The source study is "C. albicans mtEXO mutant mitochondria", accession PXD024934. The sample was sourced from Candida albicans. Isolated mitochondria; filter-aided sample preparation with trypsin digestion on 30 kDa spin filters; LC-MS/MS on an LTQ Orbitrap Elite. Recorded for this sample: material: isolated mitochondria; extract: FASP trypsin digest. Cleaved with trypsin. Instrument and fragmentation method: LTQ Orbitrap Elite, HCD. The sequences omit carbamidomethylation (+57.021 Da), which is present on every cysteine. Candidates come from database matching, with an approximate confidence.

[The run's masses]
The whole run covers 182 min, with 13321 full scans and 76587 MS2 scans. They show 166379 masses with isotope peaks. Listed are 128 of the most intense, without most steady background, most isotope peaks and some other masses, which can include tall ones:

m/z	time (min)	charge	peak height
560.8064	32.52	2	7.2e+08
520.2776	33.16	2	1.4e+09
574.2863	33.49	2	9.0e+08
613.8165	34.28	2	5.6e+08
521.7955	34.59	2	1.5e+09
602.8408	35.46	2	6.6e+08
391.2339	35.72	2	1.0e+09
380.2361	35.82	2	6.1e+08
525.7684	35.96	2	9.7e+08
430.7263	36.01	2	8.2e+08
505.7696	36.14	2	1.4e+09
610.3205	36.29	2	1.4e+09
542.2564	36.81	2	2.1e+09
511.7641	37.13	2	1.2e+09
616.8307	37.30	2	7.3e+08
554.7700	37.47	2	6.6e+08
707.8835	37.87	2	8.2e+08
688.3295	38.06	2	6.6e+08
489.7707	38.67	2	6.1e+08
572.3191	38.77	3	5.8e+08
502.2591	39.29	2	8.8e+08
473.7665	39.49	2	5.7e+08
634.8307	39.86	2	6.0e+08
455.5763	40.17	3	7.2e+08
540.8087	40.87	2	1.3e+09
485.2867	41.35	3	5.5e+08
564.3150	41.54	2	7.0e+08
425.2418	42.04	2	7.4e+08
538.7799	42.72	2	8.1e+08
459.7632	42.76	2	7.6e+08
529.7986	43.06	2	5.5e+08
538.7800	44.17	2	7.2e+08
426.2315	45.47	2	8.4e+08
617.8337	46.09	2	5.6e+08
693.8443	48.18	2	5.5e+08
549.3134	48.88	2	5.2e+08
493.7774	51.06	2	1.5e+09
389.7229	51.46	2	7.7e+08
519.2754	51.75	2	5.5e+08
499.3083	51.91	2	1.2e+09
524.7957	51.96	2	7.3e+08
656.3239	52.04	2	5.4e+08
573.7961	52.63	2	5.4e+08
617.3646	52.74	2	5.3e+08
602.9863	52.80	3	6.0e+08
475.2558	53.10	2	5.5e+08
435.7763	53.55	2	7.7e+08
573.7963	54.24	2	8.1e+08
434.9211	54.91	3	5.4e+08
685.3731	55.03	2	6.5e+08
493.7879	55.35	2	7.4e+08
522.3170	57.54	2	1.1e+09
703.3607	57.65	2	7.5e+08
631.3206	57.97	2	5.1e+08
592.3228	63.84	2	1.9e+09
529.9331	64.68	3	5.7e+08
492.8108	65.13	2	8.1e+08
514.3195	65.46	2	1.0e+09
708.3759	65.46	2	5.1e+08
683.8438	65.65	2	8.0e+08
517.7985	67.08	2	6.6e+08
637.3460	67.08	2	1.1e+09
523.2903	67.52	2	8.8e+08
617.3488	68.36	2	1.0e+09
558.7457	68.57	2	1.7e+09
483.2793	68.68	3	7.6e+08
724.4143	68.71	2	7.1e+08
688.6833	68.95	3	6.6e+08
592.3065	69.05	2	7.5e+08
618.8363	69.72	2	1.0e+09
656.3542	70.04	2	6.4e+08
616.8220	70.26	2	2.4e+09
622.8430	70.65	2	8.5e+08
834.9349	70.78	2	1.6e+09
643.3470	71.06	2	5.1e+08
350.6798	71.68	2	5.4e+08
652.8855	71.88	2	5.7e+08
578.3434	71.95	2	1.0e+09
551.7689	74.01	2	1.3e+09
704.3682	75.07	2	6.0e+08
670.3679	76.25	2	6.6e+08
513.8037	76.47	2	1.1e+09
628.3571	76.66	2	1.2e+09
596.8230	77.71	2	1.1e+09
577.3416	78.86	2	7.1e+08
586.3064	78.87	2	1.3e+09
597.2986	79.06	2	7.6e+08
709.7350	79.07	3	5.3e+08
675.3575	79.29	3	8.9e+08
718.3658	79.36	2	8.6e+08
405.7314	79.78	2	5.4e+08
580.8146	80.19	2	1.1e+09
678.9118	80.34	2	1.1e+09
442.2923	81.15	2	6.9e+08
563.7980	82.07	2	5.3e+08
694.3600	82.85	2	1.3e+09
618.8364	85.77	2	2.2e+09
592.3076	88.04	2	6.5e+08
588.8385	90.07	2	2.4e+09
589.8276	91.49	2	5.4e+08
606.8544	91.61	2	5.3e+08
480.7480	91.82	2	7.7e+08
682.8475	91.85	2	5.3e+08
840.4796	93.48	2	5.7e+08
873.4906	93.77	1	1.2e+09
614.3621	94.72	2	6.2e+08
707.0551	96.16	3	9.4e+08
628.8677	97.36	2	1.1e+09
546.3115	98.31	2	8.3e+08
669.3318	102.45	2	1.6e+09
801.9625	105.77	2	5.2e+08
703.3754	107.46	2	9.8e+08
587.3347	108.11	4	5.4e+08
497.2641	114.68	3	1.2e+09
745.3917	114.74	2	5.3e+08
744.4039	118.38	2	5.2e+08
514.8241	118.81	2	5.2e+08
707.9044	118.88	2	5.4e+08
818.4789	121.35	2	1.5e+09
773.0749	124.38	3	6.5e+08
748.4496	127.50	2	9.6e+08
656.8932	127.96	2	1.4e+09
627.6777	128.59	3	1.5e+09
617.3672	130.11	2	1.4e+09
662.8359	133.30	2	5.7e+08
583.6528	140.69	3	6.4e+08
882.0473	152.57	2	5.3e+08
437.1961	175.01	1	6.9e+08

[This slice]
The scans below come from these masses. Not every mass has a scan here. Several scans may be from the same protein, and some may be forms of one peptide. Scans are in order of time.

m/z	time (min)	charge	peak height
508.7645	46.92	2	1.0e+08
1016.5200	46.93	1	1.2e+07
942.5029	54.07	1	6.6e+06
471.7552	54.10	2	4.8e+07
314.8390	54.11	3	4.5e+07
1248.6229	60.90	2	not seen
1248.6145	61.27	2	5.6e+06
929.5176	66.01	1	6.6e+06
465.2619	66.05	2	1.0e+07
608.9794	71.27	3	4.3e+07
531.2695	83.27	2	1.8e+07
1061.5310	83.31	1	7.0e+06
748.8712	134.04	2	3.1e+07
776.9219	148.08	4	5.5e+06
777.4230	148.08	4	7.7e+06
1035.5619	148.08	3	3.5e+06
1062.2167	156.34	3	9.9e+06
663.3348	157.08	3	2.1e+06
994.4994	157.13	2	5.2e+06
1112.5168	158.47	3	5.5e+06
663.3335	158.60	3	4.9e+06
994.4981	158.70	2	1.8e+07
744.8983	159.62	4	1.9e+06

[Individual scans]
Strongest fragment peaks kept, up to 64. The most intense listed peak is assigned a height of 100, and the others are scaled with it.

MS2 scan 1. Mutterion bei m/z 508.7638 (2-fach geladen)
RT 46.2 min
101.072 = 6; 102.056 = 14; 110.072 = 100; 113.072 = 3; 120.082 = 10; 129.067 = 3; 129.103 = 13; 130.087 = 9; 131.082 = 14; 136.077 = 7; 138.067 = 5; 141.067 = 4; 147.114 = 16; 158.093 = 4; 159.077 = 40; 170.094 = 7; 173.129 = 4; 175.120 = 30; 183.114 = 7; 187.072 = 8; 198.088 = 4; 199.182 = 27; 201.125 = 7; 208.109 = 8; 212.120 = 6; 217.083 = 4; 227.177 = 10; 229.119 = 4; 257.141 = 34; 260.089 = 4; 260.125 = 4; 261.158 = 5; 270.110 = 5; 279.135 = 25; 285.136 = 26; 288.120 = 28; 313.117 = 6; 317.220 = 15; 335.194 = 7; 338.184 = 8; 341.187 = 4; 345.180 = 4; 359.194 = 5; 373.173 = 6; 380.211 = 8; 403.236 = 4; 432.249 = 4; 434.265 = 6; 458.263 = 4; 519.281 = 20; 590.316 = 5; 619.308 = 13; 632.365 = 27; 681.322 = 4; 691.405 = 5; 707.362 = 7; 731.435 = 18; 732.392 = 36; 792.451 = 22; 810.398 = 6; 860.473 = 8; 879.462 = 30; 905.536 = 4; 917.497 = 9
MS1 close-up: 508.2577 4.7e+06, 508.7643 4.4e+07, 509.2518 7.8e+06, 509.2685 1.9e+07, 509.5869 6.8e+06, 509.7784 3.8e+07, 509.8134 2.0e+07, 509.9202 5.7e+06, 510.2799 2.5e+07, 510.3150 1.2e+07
Likeliest peptide: HFISELDR
P(correct): 0.99
From: Hexokinase-2 (HXK2, P83776)
Fragment ions:
102.06: E immonium
110.07: H immonium
120.08: F immonium
158.09: y1-NH3
175.12: y1
257.14: a2
285.14: b2
380.21: b3-H2O
403.24: y3
619.31: y5
732.39: y6
879.46: y7

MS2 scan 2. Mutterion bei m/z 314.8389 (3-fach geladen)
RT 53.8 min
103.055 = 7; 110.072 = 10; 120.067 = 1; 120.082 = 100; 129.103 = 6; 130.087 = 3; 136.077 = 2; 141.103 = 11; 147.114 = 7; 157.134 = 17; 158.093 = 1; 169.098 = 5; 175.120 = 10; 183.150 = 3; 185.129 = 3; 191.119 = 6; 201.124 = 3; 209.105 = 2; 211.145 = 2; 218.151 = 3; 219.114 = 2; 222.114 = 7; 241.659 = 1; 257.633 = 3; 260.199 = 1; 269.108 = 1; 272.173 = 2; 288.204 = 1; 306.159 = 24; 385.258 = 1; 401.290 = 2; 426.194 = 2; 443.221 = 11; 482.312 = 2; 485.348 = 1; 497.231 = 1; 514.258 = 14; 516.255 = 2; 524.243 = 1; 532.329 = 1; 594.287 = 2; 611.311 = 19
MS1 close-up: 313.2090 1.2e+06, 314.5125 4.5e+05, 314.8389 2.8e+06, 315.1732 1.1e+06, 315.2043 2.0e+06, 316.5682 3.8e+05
Likeliest peptide: FALPAHMR
P(correct): 0.99
From: Hexokinase-2 (HXK2, P83776)
Fragment ions:
110.07: H immonium
120.08: F immonium
141.10: int PA-CO
157.13: int AL-CO
158.09: y1-NH3
169.10: int PA
175.12: y1
183.15: int LP-CO
185.13: int AL
191.12: a2
209.11: int AH
211.15: int LP
219.11: b2
222.11: y3(2+)
257.63: y4(2+)
269.11: int HM
306.16: y2
426.19: y3-NH3
443.22: y3
497.23: y4-NH3
514.26: y4
594.29: y5-NH3
611.31: y5

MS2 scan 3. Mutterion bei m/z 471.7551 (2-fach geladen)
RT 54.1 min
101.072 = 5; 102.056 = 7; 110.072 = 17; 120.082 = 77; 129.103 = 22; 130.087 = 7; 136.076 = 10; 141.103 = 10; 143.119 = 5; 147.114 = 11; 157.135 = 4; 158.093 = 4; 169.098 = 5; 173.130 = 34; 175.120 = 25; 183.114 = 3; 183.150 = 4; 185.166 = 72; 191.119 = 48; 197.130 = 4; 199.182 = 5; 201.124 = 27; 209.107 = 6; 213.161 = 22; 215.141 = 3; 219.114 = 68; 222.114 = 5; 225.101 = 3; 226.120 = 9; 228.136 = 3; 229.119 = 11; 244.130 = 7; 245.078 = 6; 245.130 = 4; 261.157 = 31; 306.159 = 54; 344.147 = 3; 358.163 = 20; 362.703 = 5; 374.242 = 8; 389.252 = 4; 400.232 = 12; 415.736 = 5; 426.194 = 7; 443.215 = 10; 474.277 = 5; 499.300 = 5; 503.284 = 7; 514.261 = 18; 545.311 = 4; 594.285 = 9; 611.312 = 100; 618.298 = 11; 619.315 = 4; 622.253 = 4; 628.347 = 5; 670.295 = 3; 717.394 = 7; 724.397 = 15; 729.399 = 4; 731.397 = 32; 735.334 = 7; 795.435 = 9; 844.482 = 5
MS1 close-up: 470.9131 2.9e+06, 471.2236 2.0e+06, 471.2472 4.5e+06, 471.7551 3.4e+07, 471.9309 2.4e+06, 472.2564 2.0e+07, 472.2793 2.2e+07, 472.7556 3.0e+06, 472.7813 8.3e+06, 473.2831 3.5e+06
Same neutral mass as scan 2, at another charge and at about the same time. Shared peaks include scan 2's b2, y1, y2, y4 and y5.
Likeliest peptide: FALPAHMR
P(correct): 0.99
From: Hexokinase-2 (HXK2, P83776)
Fragment ions:
110.07: H immonium
120.08: F immonium
141.10: int PA-CO
158.09: y1-NH3
169.10: int PA
175.12: y1
191.12: a2
219.11: b2
306.16: y2
362.70: y6(2+)
426.19: y3-NH3
514.26: y4
594.29: y5-NH3
611.31: y5
724.40: y6
795.44: y7
Probably mixed in: VIIDEINK (2+), giving y1 147.11, b2 213.16, y2 261.16, y3 374.24, y4 503.28, y6 731.40, y7 844.48

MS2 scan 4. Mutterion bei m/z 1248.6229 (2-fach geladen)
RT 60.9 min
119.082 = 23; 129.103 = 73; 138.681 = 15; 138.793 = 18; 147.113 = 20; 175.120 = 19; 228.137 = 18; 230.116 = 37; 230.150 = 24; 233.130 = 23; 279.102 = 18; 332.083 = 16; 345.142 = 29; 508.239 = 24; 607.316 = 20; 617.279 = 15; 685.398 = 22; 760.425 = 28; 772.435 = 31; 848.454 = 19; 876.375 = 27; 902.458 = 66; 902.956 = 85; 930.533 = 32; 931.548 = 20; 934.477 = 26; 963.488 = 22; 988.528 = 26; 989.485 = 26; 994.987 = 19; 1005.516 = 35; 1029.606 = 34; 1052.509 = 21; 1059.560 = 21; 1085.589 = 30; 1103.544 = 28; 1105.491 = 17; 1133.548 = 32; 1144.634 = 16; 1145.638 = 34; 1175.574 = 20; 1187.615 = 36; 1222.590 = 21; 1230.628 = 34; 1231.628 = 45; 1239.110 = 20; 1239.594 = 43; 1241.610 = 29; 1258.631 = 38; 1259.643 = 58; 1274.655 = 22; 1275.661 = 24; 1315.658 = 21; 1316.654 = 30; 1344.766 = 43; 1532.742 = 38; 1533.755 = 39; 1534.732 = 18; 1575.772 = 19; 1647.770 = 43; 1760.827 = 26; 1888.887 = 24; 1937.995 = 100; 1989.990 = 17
Likeliest peptide: TKYDVQIDEESPRPGQQTFEK at M+1
P(correct): 0.90
From: Hexokinase-2 (HXK2, P83776)
Fragment ions:
129.10: y1-H2O
147.11: y1
230.15: b2
508.24: b4
607.32: b5
848.45: b7
934.48: y8
963.49: b8
1133.55: y19(2+)
1187.62: y10
1239.11: prec-H2O(2+)
1239.59: prec-NH3(2+)
1274.66: y11
1275.66: y11 isotope
1532.74: y13
1533.76: y13 isotope
1647.77: y14
1760.83: y15
1888.89: y16

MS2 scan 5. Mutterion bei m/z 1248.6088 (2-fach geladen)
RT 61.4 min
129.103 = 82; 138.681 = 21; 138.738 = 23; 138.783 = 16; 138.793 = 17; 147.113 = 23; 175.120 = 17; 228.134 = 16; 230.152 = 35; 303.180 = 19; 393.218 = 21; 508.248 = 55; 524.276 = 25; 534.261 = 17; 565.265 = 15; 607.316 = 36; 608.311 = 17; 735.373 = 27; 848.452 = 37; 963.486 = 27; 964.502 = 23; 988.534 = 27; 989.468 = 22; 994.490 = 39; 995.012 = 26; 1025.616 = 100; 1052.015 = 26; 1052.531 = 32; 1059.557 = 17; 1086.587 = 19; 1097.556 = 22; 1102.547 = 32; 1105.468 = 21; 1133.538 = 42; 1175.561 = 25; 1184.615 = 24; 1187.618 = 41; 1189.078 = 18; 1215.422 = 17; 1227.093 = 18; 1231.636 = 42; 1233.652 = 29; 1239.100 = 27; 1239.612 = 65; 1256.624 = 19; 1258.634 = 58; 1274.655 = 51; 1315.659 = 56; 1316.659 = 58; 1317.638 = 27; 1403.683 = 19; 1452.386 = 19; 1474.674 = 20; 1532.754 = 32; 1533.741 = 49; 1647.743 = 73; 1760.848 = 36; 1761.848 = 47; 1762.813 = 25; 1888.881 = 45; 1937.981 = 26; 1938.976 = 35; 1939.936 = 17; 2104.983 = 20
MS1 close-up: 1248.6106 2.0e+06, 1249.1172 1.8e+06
Likeliest peptide: TKYDVQIDEESPRPGQQTFEK at M+1
P(correct): 0.99
From: Hexokinase-2 (HXK2, P83776)
Fragment ions:
129.10: y1-H2O
147.11: y1
228.13: int VQ
230.15: b2
393.22: b3
508.25: b4
524.28: y4
607.32: b5
735.37: b6
848.45: b7
963.49: b8
994.49: y17(2+)
1052.02: y18(2+)
1133.54: y19(2+)
1187.62: y10
1189.08: y20-NH3(2+)
1239.10: prec-H2O(2+)
1239.61: prec-NH3(2+)
1256.62: y11-H2O
1274.66: y11
1403.68: y12
1532.75: y13
1647.74: y14
1760.85: y15
1761.85: y15 isotope
1888.88: y16

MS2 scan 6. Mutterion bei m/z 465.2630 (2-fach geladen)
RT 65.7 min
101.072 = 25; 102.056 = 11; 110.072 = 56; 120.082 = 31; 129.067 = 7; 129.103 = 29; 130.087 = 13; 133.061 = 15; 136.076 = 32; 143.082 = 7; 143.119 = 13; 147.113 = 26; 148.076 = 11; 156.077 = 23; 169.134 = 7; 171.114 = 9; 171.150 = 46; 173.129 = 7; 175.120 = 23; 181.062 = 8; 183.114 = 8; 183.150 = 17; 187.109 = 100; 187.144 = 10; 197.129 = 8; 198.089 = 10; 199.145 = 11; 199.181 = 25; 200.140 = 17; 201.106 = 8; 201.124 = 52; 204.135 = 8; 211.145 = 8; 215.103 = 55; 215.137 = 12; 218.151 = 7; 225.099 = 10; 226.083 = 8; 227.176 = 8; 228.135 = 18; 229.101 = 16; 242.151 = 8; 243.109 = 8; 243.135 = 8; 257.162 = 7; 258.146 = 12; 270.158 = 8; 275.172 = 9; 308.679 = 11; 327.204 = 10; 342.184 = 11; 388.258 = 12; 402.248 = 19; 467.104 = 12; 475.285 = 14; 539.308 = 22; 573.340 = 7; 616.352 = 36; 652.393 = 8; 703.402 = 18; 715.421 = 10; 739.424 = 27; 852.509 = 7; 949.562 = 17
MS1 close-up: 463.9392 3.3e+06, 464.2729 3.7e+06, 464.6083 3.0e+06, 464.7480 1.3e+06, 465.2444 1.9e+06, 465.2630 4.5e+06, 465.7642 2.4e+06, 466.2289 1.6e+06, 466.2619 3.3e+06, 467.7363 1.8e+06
Likeliest peptide: DVVPMLQK
P(correct): 0.99
From: Hexokinase-2 (HXK2, P83776)
Fragment ions:
101.07: Q immonium
129.10: y1-H2O
130.09: y1-NH3
147.11: y1
187.11: a2
215.10: b2
257.16: y2-H2O
258.15: y2-NH3
275.17: y2
308.68: y5(2+)
342.18: int PML
388.26: y3
616.35: y5
715.42: y6
Probably mixed in: VVQNPLSLHAVGR (3+), giving y1 175.12, b2 199.15, b3 327.20, y4 402.25, y5 539.31, y6 652.39, y7 739.42, y8 852.51, y9 949.56

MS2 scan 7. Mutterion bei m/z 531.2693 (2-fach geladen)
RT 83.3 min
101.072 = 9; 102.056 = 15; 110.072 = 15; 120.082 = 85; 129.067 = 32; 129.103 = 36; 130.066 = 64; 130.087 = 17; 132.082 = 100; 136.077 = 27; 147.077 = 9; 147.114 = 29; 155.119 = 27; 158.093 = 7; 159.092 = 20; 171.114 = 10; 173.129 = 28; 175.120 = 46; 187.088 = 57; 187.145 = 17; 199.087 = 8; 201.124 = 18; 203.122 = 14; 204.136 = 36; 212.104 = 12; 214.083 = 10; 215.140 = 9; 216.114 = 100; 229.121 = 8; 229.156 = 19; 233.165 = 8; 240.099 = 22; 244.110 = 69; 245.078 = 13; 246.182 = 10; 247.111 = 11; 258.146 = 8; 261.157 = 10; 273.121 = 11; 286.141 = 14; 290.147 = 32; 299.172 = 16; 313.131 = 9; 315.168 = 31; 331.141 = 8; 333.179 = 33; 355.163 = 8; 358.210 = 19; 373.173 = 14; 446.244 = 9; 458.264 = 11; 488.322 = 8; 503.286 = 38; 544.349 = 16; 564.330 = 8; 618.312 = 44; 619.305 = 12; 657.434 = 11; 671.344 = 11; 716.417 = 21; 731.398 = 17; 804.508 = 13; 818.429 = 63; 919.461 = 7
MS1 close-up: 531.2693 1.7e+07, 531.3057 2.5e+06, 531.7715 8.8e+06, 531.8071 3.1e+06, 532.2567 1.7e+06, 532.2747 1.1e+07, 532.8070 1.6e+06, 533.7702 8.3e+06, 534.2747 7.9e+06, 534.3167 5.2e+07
Likeliest peptide: GWSIDGIEGK
P(correct): 0.99
From: Hexokinase-2 (HXK2, P83776)
Fragment ions:
102.06: E immonium
129.10: y1-H2O
130.09: y1-NH3
147.11: y1
159.09: W immonium
204.14: y2
216.11: a2
244.11: b2
286.14: int IDG
313.13: b3-H2O
315.17: y3-H2O
331.14: b3
333.18: y3
373.17: int SIDG
503.29: y5
618.31: y6
731.40: y7
818.43: y8

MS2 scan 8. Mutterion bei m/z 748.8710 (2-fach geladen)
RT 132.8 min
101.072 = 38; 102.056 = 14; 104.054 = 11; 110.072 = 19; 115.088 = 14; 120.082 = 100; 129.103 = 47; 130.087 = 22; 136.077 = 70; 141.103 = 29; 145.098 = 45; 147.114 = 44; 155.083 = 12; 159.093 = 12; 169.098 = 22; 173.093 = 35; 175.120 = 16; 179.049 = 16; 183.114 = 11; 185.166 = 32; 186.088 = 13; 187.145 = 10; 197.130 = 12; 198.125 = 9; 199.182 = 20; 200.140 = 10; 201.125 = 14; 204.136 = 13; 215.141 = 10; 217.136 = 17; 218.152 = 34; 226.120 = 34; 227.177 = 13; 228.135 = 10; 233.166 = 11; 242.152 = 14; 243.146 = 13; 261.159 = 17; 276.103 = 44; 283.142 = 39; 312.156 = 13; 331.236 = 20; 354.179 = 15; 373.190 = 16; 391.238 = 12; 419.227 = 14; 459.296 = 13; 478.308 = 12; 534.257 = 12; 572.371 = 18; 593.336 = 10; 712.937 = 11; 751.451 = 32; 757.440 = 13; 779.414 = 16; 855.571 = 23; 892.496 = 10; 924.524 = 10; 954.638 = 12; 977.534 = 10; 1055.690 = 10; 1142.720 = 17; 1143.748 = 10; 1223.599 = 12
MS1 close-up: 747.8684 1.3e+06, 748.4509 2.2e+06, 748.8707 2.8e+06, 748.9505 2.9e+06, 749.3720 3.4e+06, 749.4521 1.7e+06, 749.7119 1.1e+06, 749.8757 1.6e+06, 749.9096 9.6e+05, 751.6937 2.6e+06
Likeliest peptide: TATSDELWDFIAK
P(correct): 0.99
From: Hexokinase-2 (HXK2, P83776)
Fragment ions:
102.06: E immonium
120.08: F immonium
129.10: y1-H2O
130.09: y1-NH3
145.10: a2
147.11: y1
155.08: b2-H2O
159.09: W immonium
173.09: b2
200.14: y2-H2O
201.13: y2-NH3
218.15: y2
331.24: y3
478.31: y4
593.34: y5
779.41: y6
892.50: y7
1223.60: y10
Probably mixed in: APGQSTVGLLIQLAK (2+), giving b2 169.10, b3 226.12, b4 354.18, y4 459.30, y8 855.57, b10 924.52, y9 954.64, y10 1055.69, y11 1142.72

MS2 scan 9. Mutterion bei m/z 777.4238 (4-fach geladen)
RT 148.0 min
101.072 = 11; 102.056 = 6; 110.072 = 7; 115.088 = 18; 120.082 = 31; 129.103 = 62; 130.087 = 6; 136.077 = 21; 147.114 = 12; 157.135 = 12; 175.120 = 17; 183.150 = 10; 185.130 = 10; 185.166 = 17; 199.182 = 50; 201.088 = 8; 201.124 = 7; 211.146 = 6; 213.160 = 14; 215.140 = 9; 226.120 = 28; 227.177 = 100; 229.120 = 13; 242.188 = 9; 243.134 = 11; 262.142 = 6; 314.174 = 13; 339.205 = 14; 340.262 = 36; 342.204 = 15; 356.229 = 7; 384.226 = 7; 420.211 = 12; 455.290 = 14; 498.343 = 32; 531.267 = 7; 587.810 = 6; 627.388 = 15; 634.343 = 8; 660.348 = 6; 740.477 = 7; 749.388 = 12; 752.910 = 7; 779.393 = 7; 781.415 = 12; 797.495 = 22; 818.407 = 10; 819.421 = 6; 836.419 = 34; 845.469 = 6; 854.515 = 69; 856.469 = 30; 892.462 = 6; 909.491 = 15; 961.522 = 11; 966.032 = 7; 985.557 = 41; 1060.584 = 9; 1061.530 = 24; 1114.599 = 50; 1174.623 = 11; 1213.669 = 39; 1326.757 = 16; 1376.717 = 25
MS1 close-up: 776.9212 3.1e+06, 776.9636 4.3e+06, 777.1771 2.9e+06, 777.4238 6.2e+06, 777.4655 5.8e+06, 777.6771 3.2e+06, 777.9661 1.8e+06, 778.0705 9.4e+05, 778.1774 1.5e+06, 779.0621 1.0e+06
Likeliest peptide: KGTFTDVSPQLLEALKPIQEQFTISADK at M+2
P(correct): 0.90
From: Hexokinase-2 (HXK2, P83776)
Fragment ions:
101.07: Q immonium
102.06: E immonium
120.08: F immonium
129.10: y1-H2O
130.09: y1-NH3
147.11: y1
262.14: y2
314.17: int LEA
339.21: int PQL
420.21: y4
531.27: b10(2+)
587.81: b11(2+)
634.34: y6
749.39: b7
752.91: y13(2+)
781.42: y7
818.41: b8-H2O
836.42: b8
856.47: b16-NH3(2+)
909.49: y16(2+)
966.03: y17(2+)
1061.53: b10
1174.62: b11
1376.72: y12

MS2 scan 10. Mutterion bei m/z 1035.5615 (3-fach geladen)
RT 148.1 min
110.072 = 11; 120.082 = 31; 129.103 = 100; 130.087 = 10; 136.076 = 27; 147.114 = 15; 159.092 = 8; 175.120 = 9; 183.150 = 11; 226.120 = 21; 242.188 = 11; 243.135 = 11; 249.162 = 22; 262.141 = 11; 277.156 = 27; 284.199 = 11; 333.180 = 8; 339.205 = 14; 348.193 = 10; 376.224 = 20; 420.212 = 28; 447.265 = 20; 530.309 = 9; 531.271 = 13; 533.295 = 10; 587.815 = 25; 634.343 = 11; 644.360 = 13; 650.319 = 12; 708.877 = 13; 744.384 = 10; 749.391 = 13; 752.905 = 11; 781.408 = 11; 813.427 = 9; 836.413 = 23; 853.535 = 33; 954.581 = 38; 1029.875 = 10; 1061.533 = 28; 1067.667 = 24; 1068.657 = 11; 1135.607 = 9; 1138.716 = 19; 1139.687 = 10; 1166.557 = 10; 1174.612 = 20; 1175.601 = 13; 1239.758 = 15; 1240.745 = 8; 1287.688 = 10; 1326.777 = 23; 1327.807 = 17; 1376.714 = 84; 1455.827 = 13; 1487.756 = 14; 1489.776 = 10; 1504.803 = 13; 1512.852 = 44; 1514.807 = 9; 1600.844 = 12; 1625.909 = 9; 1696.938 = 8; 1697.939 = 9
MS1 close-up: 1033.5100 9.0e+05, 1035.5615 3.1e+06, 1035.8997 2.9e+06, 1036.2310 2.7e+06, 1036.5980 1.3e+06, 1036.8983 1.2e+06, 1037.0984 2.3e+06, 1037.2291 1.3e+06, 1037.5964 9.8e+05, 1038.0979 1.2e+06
Likeliest peptide: KGTFTDVSPQLLEALKPIQEQFTISADK
P(correct): 0.99
From: Hexokinase-2 (HXK2, P83776)
Fragment ions:
120.08: F immonium
129.10: y1-H2O
130.09: y1-NH3
147.11: y1
226.12: int PQ
242.19: int LK
243.14: int LE
262.14: y2
333.18: y3
339.21: int PQL
420.21: y4
531.27: b10(2+)
533.30: y5
587.82: b11(2+)
634.34: y6
644.36: b12(2+)
650.32: b6
708.88: b13(2+)
744.38: b14(2+)
749.39: b7
752.91: y13(2+)
781.41: y7
836.41: b8
1029.88: prec-NH3(3+)
1061.53: b10
1166.56: y10
1174.61: b11
1287.69: b12
1376.71: y12
1487.76: b14
1504.80: y13
1600.84: b15

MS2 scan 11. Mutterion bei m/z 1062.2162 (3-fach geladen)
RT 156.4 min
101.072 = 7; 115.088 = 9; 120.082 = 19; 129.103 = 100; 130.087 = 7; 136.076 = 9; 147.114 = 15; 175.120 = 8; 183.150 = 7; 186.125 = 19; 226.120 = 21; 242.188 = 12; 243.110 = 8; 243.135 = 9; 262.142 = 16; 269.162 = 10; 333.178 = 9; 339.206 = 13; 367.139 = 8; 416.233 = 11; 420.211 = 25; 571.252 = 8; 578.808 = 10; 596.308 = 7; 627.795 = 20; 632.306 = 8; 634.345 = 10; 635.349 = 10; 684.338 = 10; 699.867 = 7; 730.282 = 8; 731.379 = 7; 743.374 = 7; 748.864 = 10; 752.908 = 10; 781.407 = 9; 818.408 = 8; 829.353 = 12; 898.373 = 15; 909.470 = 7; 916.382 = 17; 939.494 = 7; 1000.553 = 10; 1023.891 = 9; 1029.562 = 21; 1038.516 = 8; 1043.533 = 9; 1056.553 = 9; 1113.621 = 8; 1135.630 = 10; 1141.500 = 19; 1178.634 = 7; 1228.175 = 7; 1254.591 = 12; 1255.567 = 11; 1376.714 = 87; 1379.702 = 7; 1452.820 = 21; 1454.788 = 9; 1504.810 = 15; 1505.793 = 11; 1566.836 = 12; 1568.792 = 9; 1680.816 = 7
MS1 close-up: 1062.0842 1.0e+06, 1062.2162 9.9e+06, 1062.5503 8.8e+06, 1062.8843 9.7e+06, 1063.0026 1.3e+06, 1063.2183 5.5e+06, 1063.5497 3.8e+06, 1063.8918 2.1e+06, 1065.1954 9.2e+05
Against scan 10, the neutral mass is about 79.96 Da heavier. Shared peaks include scan 10's y2, y3, y4, y6, y7, y12, y13 and y13(2+). Moved by the same mass, divided by the ion's charge: that scan's b6 to 730.28, b7 to 829.35, b8 to 916.38, b10 to 1141.50, b10(2+) to 571.25.
Likeliest peptide: KGT(ph)FTDVSPQLLEALKPIQEQFTISADK
P(correct): 0.85
Could also be: KGTFT(ph)DVSPQLLEALKPIQEQFTISADK (0.15)
The doubt is over which residue is modified.
From: Hexokinase-2 (HXK2, P83776)
Fragment ions (first sequence):
101.07: Q immonium
120.08: F immonium
129.10: y1-H2O
130.09: y1-NH3
147.11: y1
186.13: b2
226.12: int PQ
242.19: int LK
243.14: int LE
262.14: y2
269.16: b3-H3PO4
333.18: y3
339.21: int PQL
367.14: b3
416.23: b4-H3PO4
420.21: y4
571.25: b10(2+)
578.81: b11-H3PO4(2+)
596.31: int PIQEQ
627.80: b11(2+)
632.31: b6-H3PO4
634.35: y6
635.35: b12-H3PO4(2+)
684.34: b12(2+)
699.87: b13-H3PO4(2+)
730.28: b6
731.38: b7-H3PO4
743.37: int PIQEQF
748.86: b13(2+)
752.91: y13(2+)
781.41: y7
818.41: b8-H3PO4
829.35: b7
898.37: b8-H2O
909.47: y8
916.38: b8
1029.56: prec-H3PO4(3+)
1038.52: y9
1043.53: b10-H3PO4
1141.50: b10
1228.18: y22(2+)
1254.59: b11
1376.71: y12
1504.81: y13
1680.82: b15

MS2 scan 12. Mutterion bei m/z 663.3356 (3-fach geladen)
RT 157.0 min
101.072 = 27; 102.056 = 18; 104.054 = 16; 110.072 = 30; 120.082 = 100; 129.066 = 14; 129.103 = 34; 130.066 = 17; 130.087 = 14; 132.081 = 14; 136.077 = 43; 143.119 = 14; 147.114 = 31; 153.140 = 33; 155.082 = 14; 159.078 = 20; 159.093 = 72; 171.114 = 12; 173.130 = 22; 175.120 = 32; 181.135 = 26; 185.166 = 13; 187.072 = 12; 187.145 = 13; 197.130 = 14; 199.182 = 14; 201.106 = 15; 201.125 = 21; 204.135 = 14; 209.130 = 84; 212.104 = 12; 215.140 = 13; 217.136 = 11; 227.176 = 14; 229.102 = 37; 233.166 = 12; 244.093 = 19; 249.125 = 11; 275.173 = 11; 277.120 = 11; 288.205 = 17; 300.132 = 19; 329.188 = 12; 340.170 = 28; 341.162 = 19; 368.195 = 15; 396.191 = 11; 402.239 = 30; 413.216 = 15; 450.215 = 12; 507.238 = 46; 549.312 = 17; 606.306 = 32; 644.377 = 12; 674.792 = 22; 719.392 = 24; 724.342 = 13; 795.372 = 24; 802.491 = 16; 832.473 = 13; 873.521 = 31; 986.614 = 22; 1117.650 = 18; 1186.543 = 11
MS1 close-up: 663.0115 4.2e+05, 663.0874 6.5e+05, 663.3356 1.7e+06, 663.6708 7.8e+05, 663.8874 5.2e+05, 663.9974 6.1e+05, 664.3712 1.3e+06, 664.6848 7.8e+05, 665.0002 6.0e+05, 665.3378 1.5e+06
Likeliest peptide: AGGNIPMIPGWVMDFPTGK
P(correct): 0.90
From: Hexokinase-2 (HXK2, P83776)
Fragment ions:
101.07: a2
104.05: M immonium
120.08: F immonium
129.07: b2
129.10: y1-H2O
130.09: y1-NH3
147.11: y1
159.09: W immonium
204.14: y2
300.13: b4
341.16: int PGW
396.19: b5-NH3
402.24: y4
413.22: b5
549.31: y5
795.37: y7

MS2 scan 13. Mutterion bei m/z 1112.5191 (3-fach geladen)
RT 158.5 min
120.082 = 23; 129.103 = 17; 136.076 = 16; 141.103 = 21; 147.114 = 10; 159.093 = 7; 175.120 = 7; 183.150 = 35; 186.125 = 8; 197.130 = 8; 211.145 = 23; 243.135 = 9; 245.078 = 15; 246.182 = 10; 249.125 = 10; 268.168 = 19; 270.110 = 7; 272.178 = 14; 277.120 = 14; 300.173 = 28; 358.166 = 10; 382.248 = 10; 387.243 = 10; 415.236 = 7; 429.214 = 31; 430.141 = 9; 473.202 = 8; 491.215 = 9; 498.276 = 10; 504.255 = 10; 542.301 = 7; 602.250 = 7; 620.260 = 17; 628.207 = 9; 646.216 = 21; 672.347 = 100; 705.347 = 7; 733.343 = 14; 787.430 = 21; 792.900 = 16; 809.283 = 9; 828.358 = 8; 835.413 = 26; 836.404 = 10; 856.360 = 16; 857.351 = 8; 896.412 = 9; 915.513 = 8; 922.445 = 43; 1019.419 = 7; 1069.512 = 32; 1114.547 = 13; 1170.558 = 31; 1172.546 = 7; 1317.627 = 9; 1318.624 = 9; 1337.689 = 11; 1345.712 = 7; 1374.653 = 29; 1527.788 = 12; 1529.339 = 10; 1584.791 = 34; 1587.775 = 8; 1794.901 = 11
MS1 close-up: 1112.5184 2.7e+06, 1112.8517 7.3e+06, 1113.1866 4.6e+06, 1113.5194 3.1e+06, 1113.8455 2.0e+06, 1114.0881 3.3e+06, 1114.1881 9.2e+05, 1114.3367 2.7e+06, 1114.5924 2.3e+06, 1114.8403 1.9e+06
Likeliest peptide: EFVDEIYPDGCSEPLPLGFTFSYPASQNR
P(correct): 0.99
From: Hexokinase-2 (HXK2, P83776)
Fragment ions:
120.08: F immonium
136.08: Y immonium
175.12: y1
183.15: int PL-CO
211.15: int PL
243.14: int EI
245.08: int DE
249.13: a2
268.17: int PLG
270.11: int PDG
277.12: b2
358.17: int DEI
415.24: int PLGF
430.14: int PDGC
473.20: b4-H2O
491.22: b4
504.26: y4
602.25: b5-H2O
620.26: b5
646.22: int PDGCSE
672.35: y6
705.35: a6
733.34: b6
792.90: y14(2+)
835.41: y7
896.41: b7
922.45: y8
1069.51: y9
1170.56: y10
1317.63: y11
1318.62: y11 isotope
1374.65: y12
1584.79: y14

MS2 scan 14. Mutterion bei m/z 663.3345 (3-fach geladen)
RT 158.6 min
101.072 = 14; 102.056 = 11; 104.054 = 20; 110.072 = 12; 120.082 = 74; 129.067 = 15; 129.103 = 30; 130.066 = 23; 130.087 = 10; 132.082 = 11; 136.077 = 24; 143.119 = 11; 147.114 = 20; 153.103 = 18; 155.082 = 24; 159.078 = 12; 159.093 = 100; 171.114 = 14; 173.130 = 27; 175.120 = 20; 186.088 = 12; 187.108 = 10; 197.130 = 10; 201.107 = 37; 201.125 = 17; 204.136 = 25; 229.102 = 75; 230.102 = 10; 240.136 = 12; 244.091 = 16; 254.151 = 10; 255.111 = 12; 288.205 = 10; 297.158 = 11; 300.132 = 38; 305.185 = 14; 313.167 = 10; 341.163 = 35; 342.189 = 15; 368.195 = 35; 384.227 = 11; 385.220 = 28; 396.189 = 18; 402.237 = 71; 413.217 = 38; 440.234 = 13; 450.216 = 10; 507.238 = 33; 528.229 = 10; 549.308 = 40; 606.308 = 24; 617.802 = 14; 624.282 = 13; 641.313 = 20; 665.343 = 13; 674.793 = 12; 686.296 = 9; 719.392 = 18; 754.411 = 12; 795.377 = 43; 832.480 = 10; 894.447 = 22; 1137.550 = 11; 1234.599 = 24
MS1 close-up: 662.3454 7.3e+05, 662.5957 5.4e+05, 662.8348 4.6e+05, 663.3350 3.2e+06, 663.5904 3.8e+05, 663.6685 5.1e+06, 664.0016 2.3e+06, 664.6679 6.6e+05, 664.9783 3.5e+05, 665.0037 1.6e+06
The same precursor as scan 12, but 2 min later. Recurring here: that scan's b2, b4, b5, y1, y2, y4, y5 and y7.
Likeliest peptide: AGGNIPMIPGWVMDFPTGK
P(correct): 0.99
From: Hexokinase-2 (HXK2, P83776)
Fragment ions:
101.07: a2
104.05: M immonium
120.08: F immonium
129.07: b2
129.10: y1-H2O
130.09: y1-NH3
147.11: y1
155.08: int PG
159.08: int TG
159.09: W immonium
186.09: b3
187.11: y2-NH3
201.11: int PM-CO
204.14: y2
229.10: int PM
300.13: b4
305.19: y3
341.16: int PGW
342.19: int IPM
384.23: y4-H2O
385.22: a5
396.19: b5-NH3
402.24: y4
413.22: b5
440.23: int PGWV
549.31: y5
617.80: y11(2+)
624.28: b7-NH3
641.31: b7
665.34: y12-H2O(2+)
795.38: y7
894.45: y8
1137.55: y10
1234.60: y11

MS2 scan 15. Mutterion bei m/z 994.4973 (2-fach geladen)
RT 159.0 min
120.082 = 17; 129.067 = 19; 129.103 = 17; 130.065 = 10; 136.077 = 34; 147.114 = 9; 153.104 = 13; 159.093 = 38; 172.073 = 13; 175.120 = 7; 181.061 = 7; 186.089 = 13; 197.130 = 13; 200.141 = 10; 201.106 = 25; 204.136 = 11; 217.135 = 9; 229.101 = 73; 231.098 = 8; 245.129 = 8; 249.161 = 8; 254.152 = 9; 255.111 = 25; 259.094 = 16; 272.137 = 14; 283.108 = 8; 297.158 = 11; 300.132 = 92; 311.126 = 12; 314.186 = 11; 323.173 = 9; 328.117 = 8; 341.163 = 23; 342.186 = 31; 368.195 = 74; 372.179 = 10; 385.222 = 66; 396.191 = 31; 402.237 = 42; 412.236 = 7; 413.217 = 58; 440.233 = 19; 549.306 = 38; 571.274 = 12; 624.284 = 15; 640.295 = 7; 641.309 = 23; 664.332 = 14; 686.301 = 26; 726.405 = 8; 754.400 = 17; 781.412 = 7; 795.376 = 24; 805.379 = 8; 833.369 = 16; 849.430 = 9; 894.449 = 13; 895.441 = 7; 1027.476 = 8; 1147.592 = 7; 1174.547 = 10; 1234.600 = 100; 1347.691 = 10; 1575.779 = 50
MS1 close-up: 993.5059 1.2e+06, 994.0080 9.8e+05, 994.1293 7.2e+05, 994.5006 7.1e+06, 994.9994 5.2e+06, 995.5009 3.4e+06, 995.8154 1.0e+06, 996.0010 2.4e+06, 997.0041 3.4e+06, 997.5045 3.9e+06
The same neutral mass as scan 14, at another charge and at about the same time. Recurring here: that scan's b7, y1, y2, y4, y5, y7, y8 and y11.
Likeliest peptide: AGGNIPMIPGWVMDFPTGK
P(correct): 0.99
From: Hexokinase-2 (HXK2, P83776)
Fragment ions:
120.08: F immonium
129.07: b2
129.10: y1-H2O
147.11: y1
159.09: W immonium
172.07: int GN
186.09: b3
201.11: int PM-CO
204.14: y2
217.14: int FP-CO
229.10: int PM
245.13: int FP
272.14: a4
283.11: b4-NH3
300.13: b4
341.16: int PGW
342.19: int IPM
385.22: a5
396.19: b5-NH3
402.24: y4
413.22: b5
440.23: int PGWV
549.31: y5
571.27: int PGWVM
624.28: b7-NH3
641.31: b7
664.33: y6
686.30: int PGWVMD
726.41: a8
754.40: b8
795.38: y7
894.45: y8
1234.60: y11
1347.69: y12
1575.78: y14

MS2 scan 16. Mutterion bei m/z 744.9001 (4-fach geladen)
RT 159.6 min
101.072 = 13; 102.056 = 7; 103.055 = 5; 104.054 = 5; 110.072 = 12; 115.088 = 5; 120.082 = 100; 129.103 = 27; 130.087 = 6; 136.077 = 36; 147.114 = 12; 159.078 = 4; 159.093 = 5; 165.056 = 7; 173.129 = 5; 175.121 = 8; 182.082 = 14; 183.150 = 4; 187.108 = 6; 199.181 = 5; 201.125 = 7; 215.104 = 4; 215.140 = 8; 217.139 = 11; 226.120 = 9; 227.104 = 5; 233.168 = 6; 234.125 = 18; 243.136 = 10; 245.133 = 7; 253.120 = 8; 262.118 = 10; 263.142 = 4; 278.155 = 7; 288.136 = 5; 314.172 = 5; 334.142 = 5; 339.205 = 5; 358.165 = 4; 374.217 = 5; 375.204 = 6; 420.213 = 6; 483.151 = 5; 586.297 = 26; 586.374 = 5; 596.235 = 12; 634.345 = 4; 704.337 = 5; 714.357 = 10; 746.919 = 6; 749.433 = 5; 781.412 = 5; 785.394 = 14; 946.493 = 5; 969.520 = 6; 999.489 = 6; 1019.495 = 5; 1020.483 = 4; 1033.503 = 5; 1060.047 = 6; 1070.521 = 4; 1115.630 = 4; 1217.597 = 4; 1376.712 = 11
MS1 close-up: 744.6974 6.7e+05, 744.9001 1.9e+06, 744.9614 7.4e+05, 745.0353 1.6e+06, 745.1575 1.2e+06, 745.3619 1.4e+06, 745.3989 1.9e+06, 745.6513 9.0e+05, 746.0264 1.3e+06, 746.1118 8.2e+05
Relative to scan 10, the neutral mass is about 128.09 Da lighter. The peaks in common include scan 10's y1, y4, y6, y7 and y12.
Likeliest peptide: GTFTDVSPQLLEALKPIQEQFTISADK
P(correct): 0.60
Could also be: something unlisted (0.40)
From: Hexokinase-2 (HXK2, P83776), if the peptide is right
Fragment ions:
101.07: Q immonium
102.06: E immonium
120.08: F immonium
129.10: y1-H2O
130.09: y1-NH3
147.11: y1
159.08: b2
278.16: a3
288.14: b3-H2O
314.17: int LEA
339.21: int PQL
420.21: y4
634.35: y6
781.41: y7
1376.71: y12

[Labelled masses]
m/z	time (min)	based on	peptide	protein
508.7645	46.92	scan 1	HFISELDR	HXK2
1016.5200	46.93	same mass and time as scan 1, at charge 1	HFISELDR	HXK2
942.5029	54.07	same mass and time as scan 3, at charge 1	FALPAHMR	HXK2
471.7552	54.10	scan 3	FALPAHMR	HXK2
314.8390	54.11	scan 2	FALPAHMR	HXK2
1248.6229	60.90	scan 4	TKYDVQIDEESPRPGQQTFEK at M+1	HXK2
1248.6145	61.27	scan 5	TKYDVQIDEESPRPGQQTFEK at M+1	HXK2
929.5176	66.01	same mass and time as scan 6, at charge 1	DVVPMLQK	HXK2
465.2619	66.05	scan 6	DVVPMLQK	HXK2
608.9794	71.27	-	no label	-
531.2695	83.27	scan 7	GWSIDGIEGK	HXK2
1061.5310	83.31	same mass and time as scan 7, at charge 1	GWSIDGIEGK	HXK2
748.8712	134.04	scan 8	TATSDELWDFIAK	HXK2
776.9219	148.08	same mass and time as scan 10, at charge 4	KGTFTDVSPQLLEALKPIQEQFTISADK	HXK2
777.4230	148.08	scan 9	KGTFTDVSPQLLEALKPIQEQFTISADK at M+2	HXK2
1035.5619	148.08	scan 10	KGTFTDVSPQLLEALKPIQEQFTISADK	HXK2
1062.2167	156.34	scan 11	KGT(ph)FTDVSPQLLEALKPIQEQFTISADK (site uncertain)	HXK2
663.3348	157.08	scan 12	AGGNIPMIPGWVMDFPTGK	HXK2
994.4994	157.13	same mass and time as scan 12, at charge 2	AGGNIPMIPGWVMDFPTGK	HXK2
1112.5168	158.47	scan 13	EFVDEIYPDGCSEPLPLGFTFSYPASQNR	HXK2
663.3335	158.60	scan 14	AGGNIPMIPGWVMDFPTGK	HXK2
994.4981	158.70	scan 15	AGGNIPMIPGWVMDFPTGK	HXK2
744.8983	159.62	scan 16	GTFTDVSPQLLEALKPIQEQFTISADK (uncertain)	HXK2, if the peptide is right

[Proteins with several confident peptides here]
- Scans 1, 2, 3, 4, 5, 6, 7, 8, 9, 10, 11, 12, 13, 14 and 15: 9 peptides of Hexokinase-2 (HXK2, P83776). These scans cover residues 13-40, 47-54, 59-77, 112-132, 136-164, 176-193 and 282-302 of its 484 residues. Scan 16 may belong here too.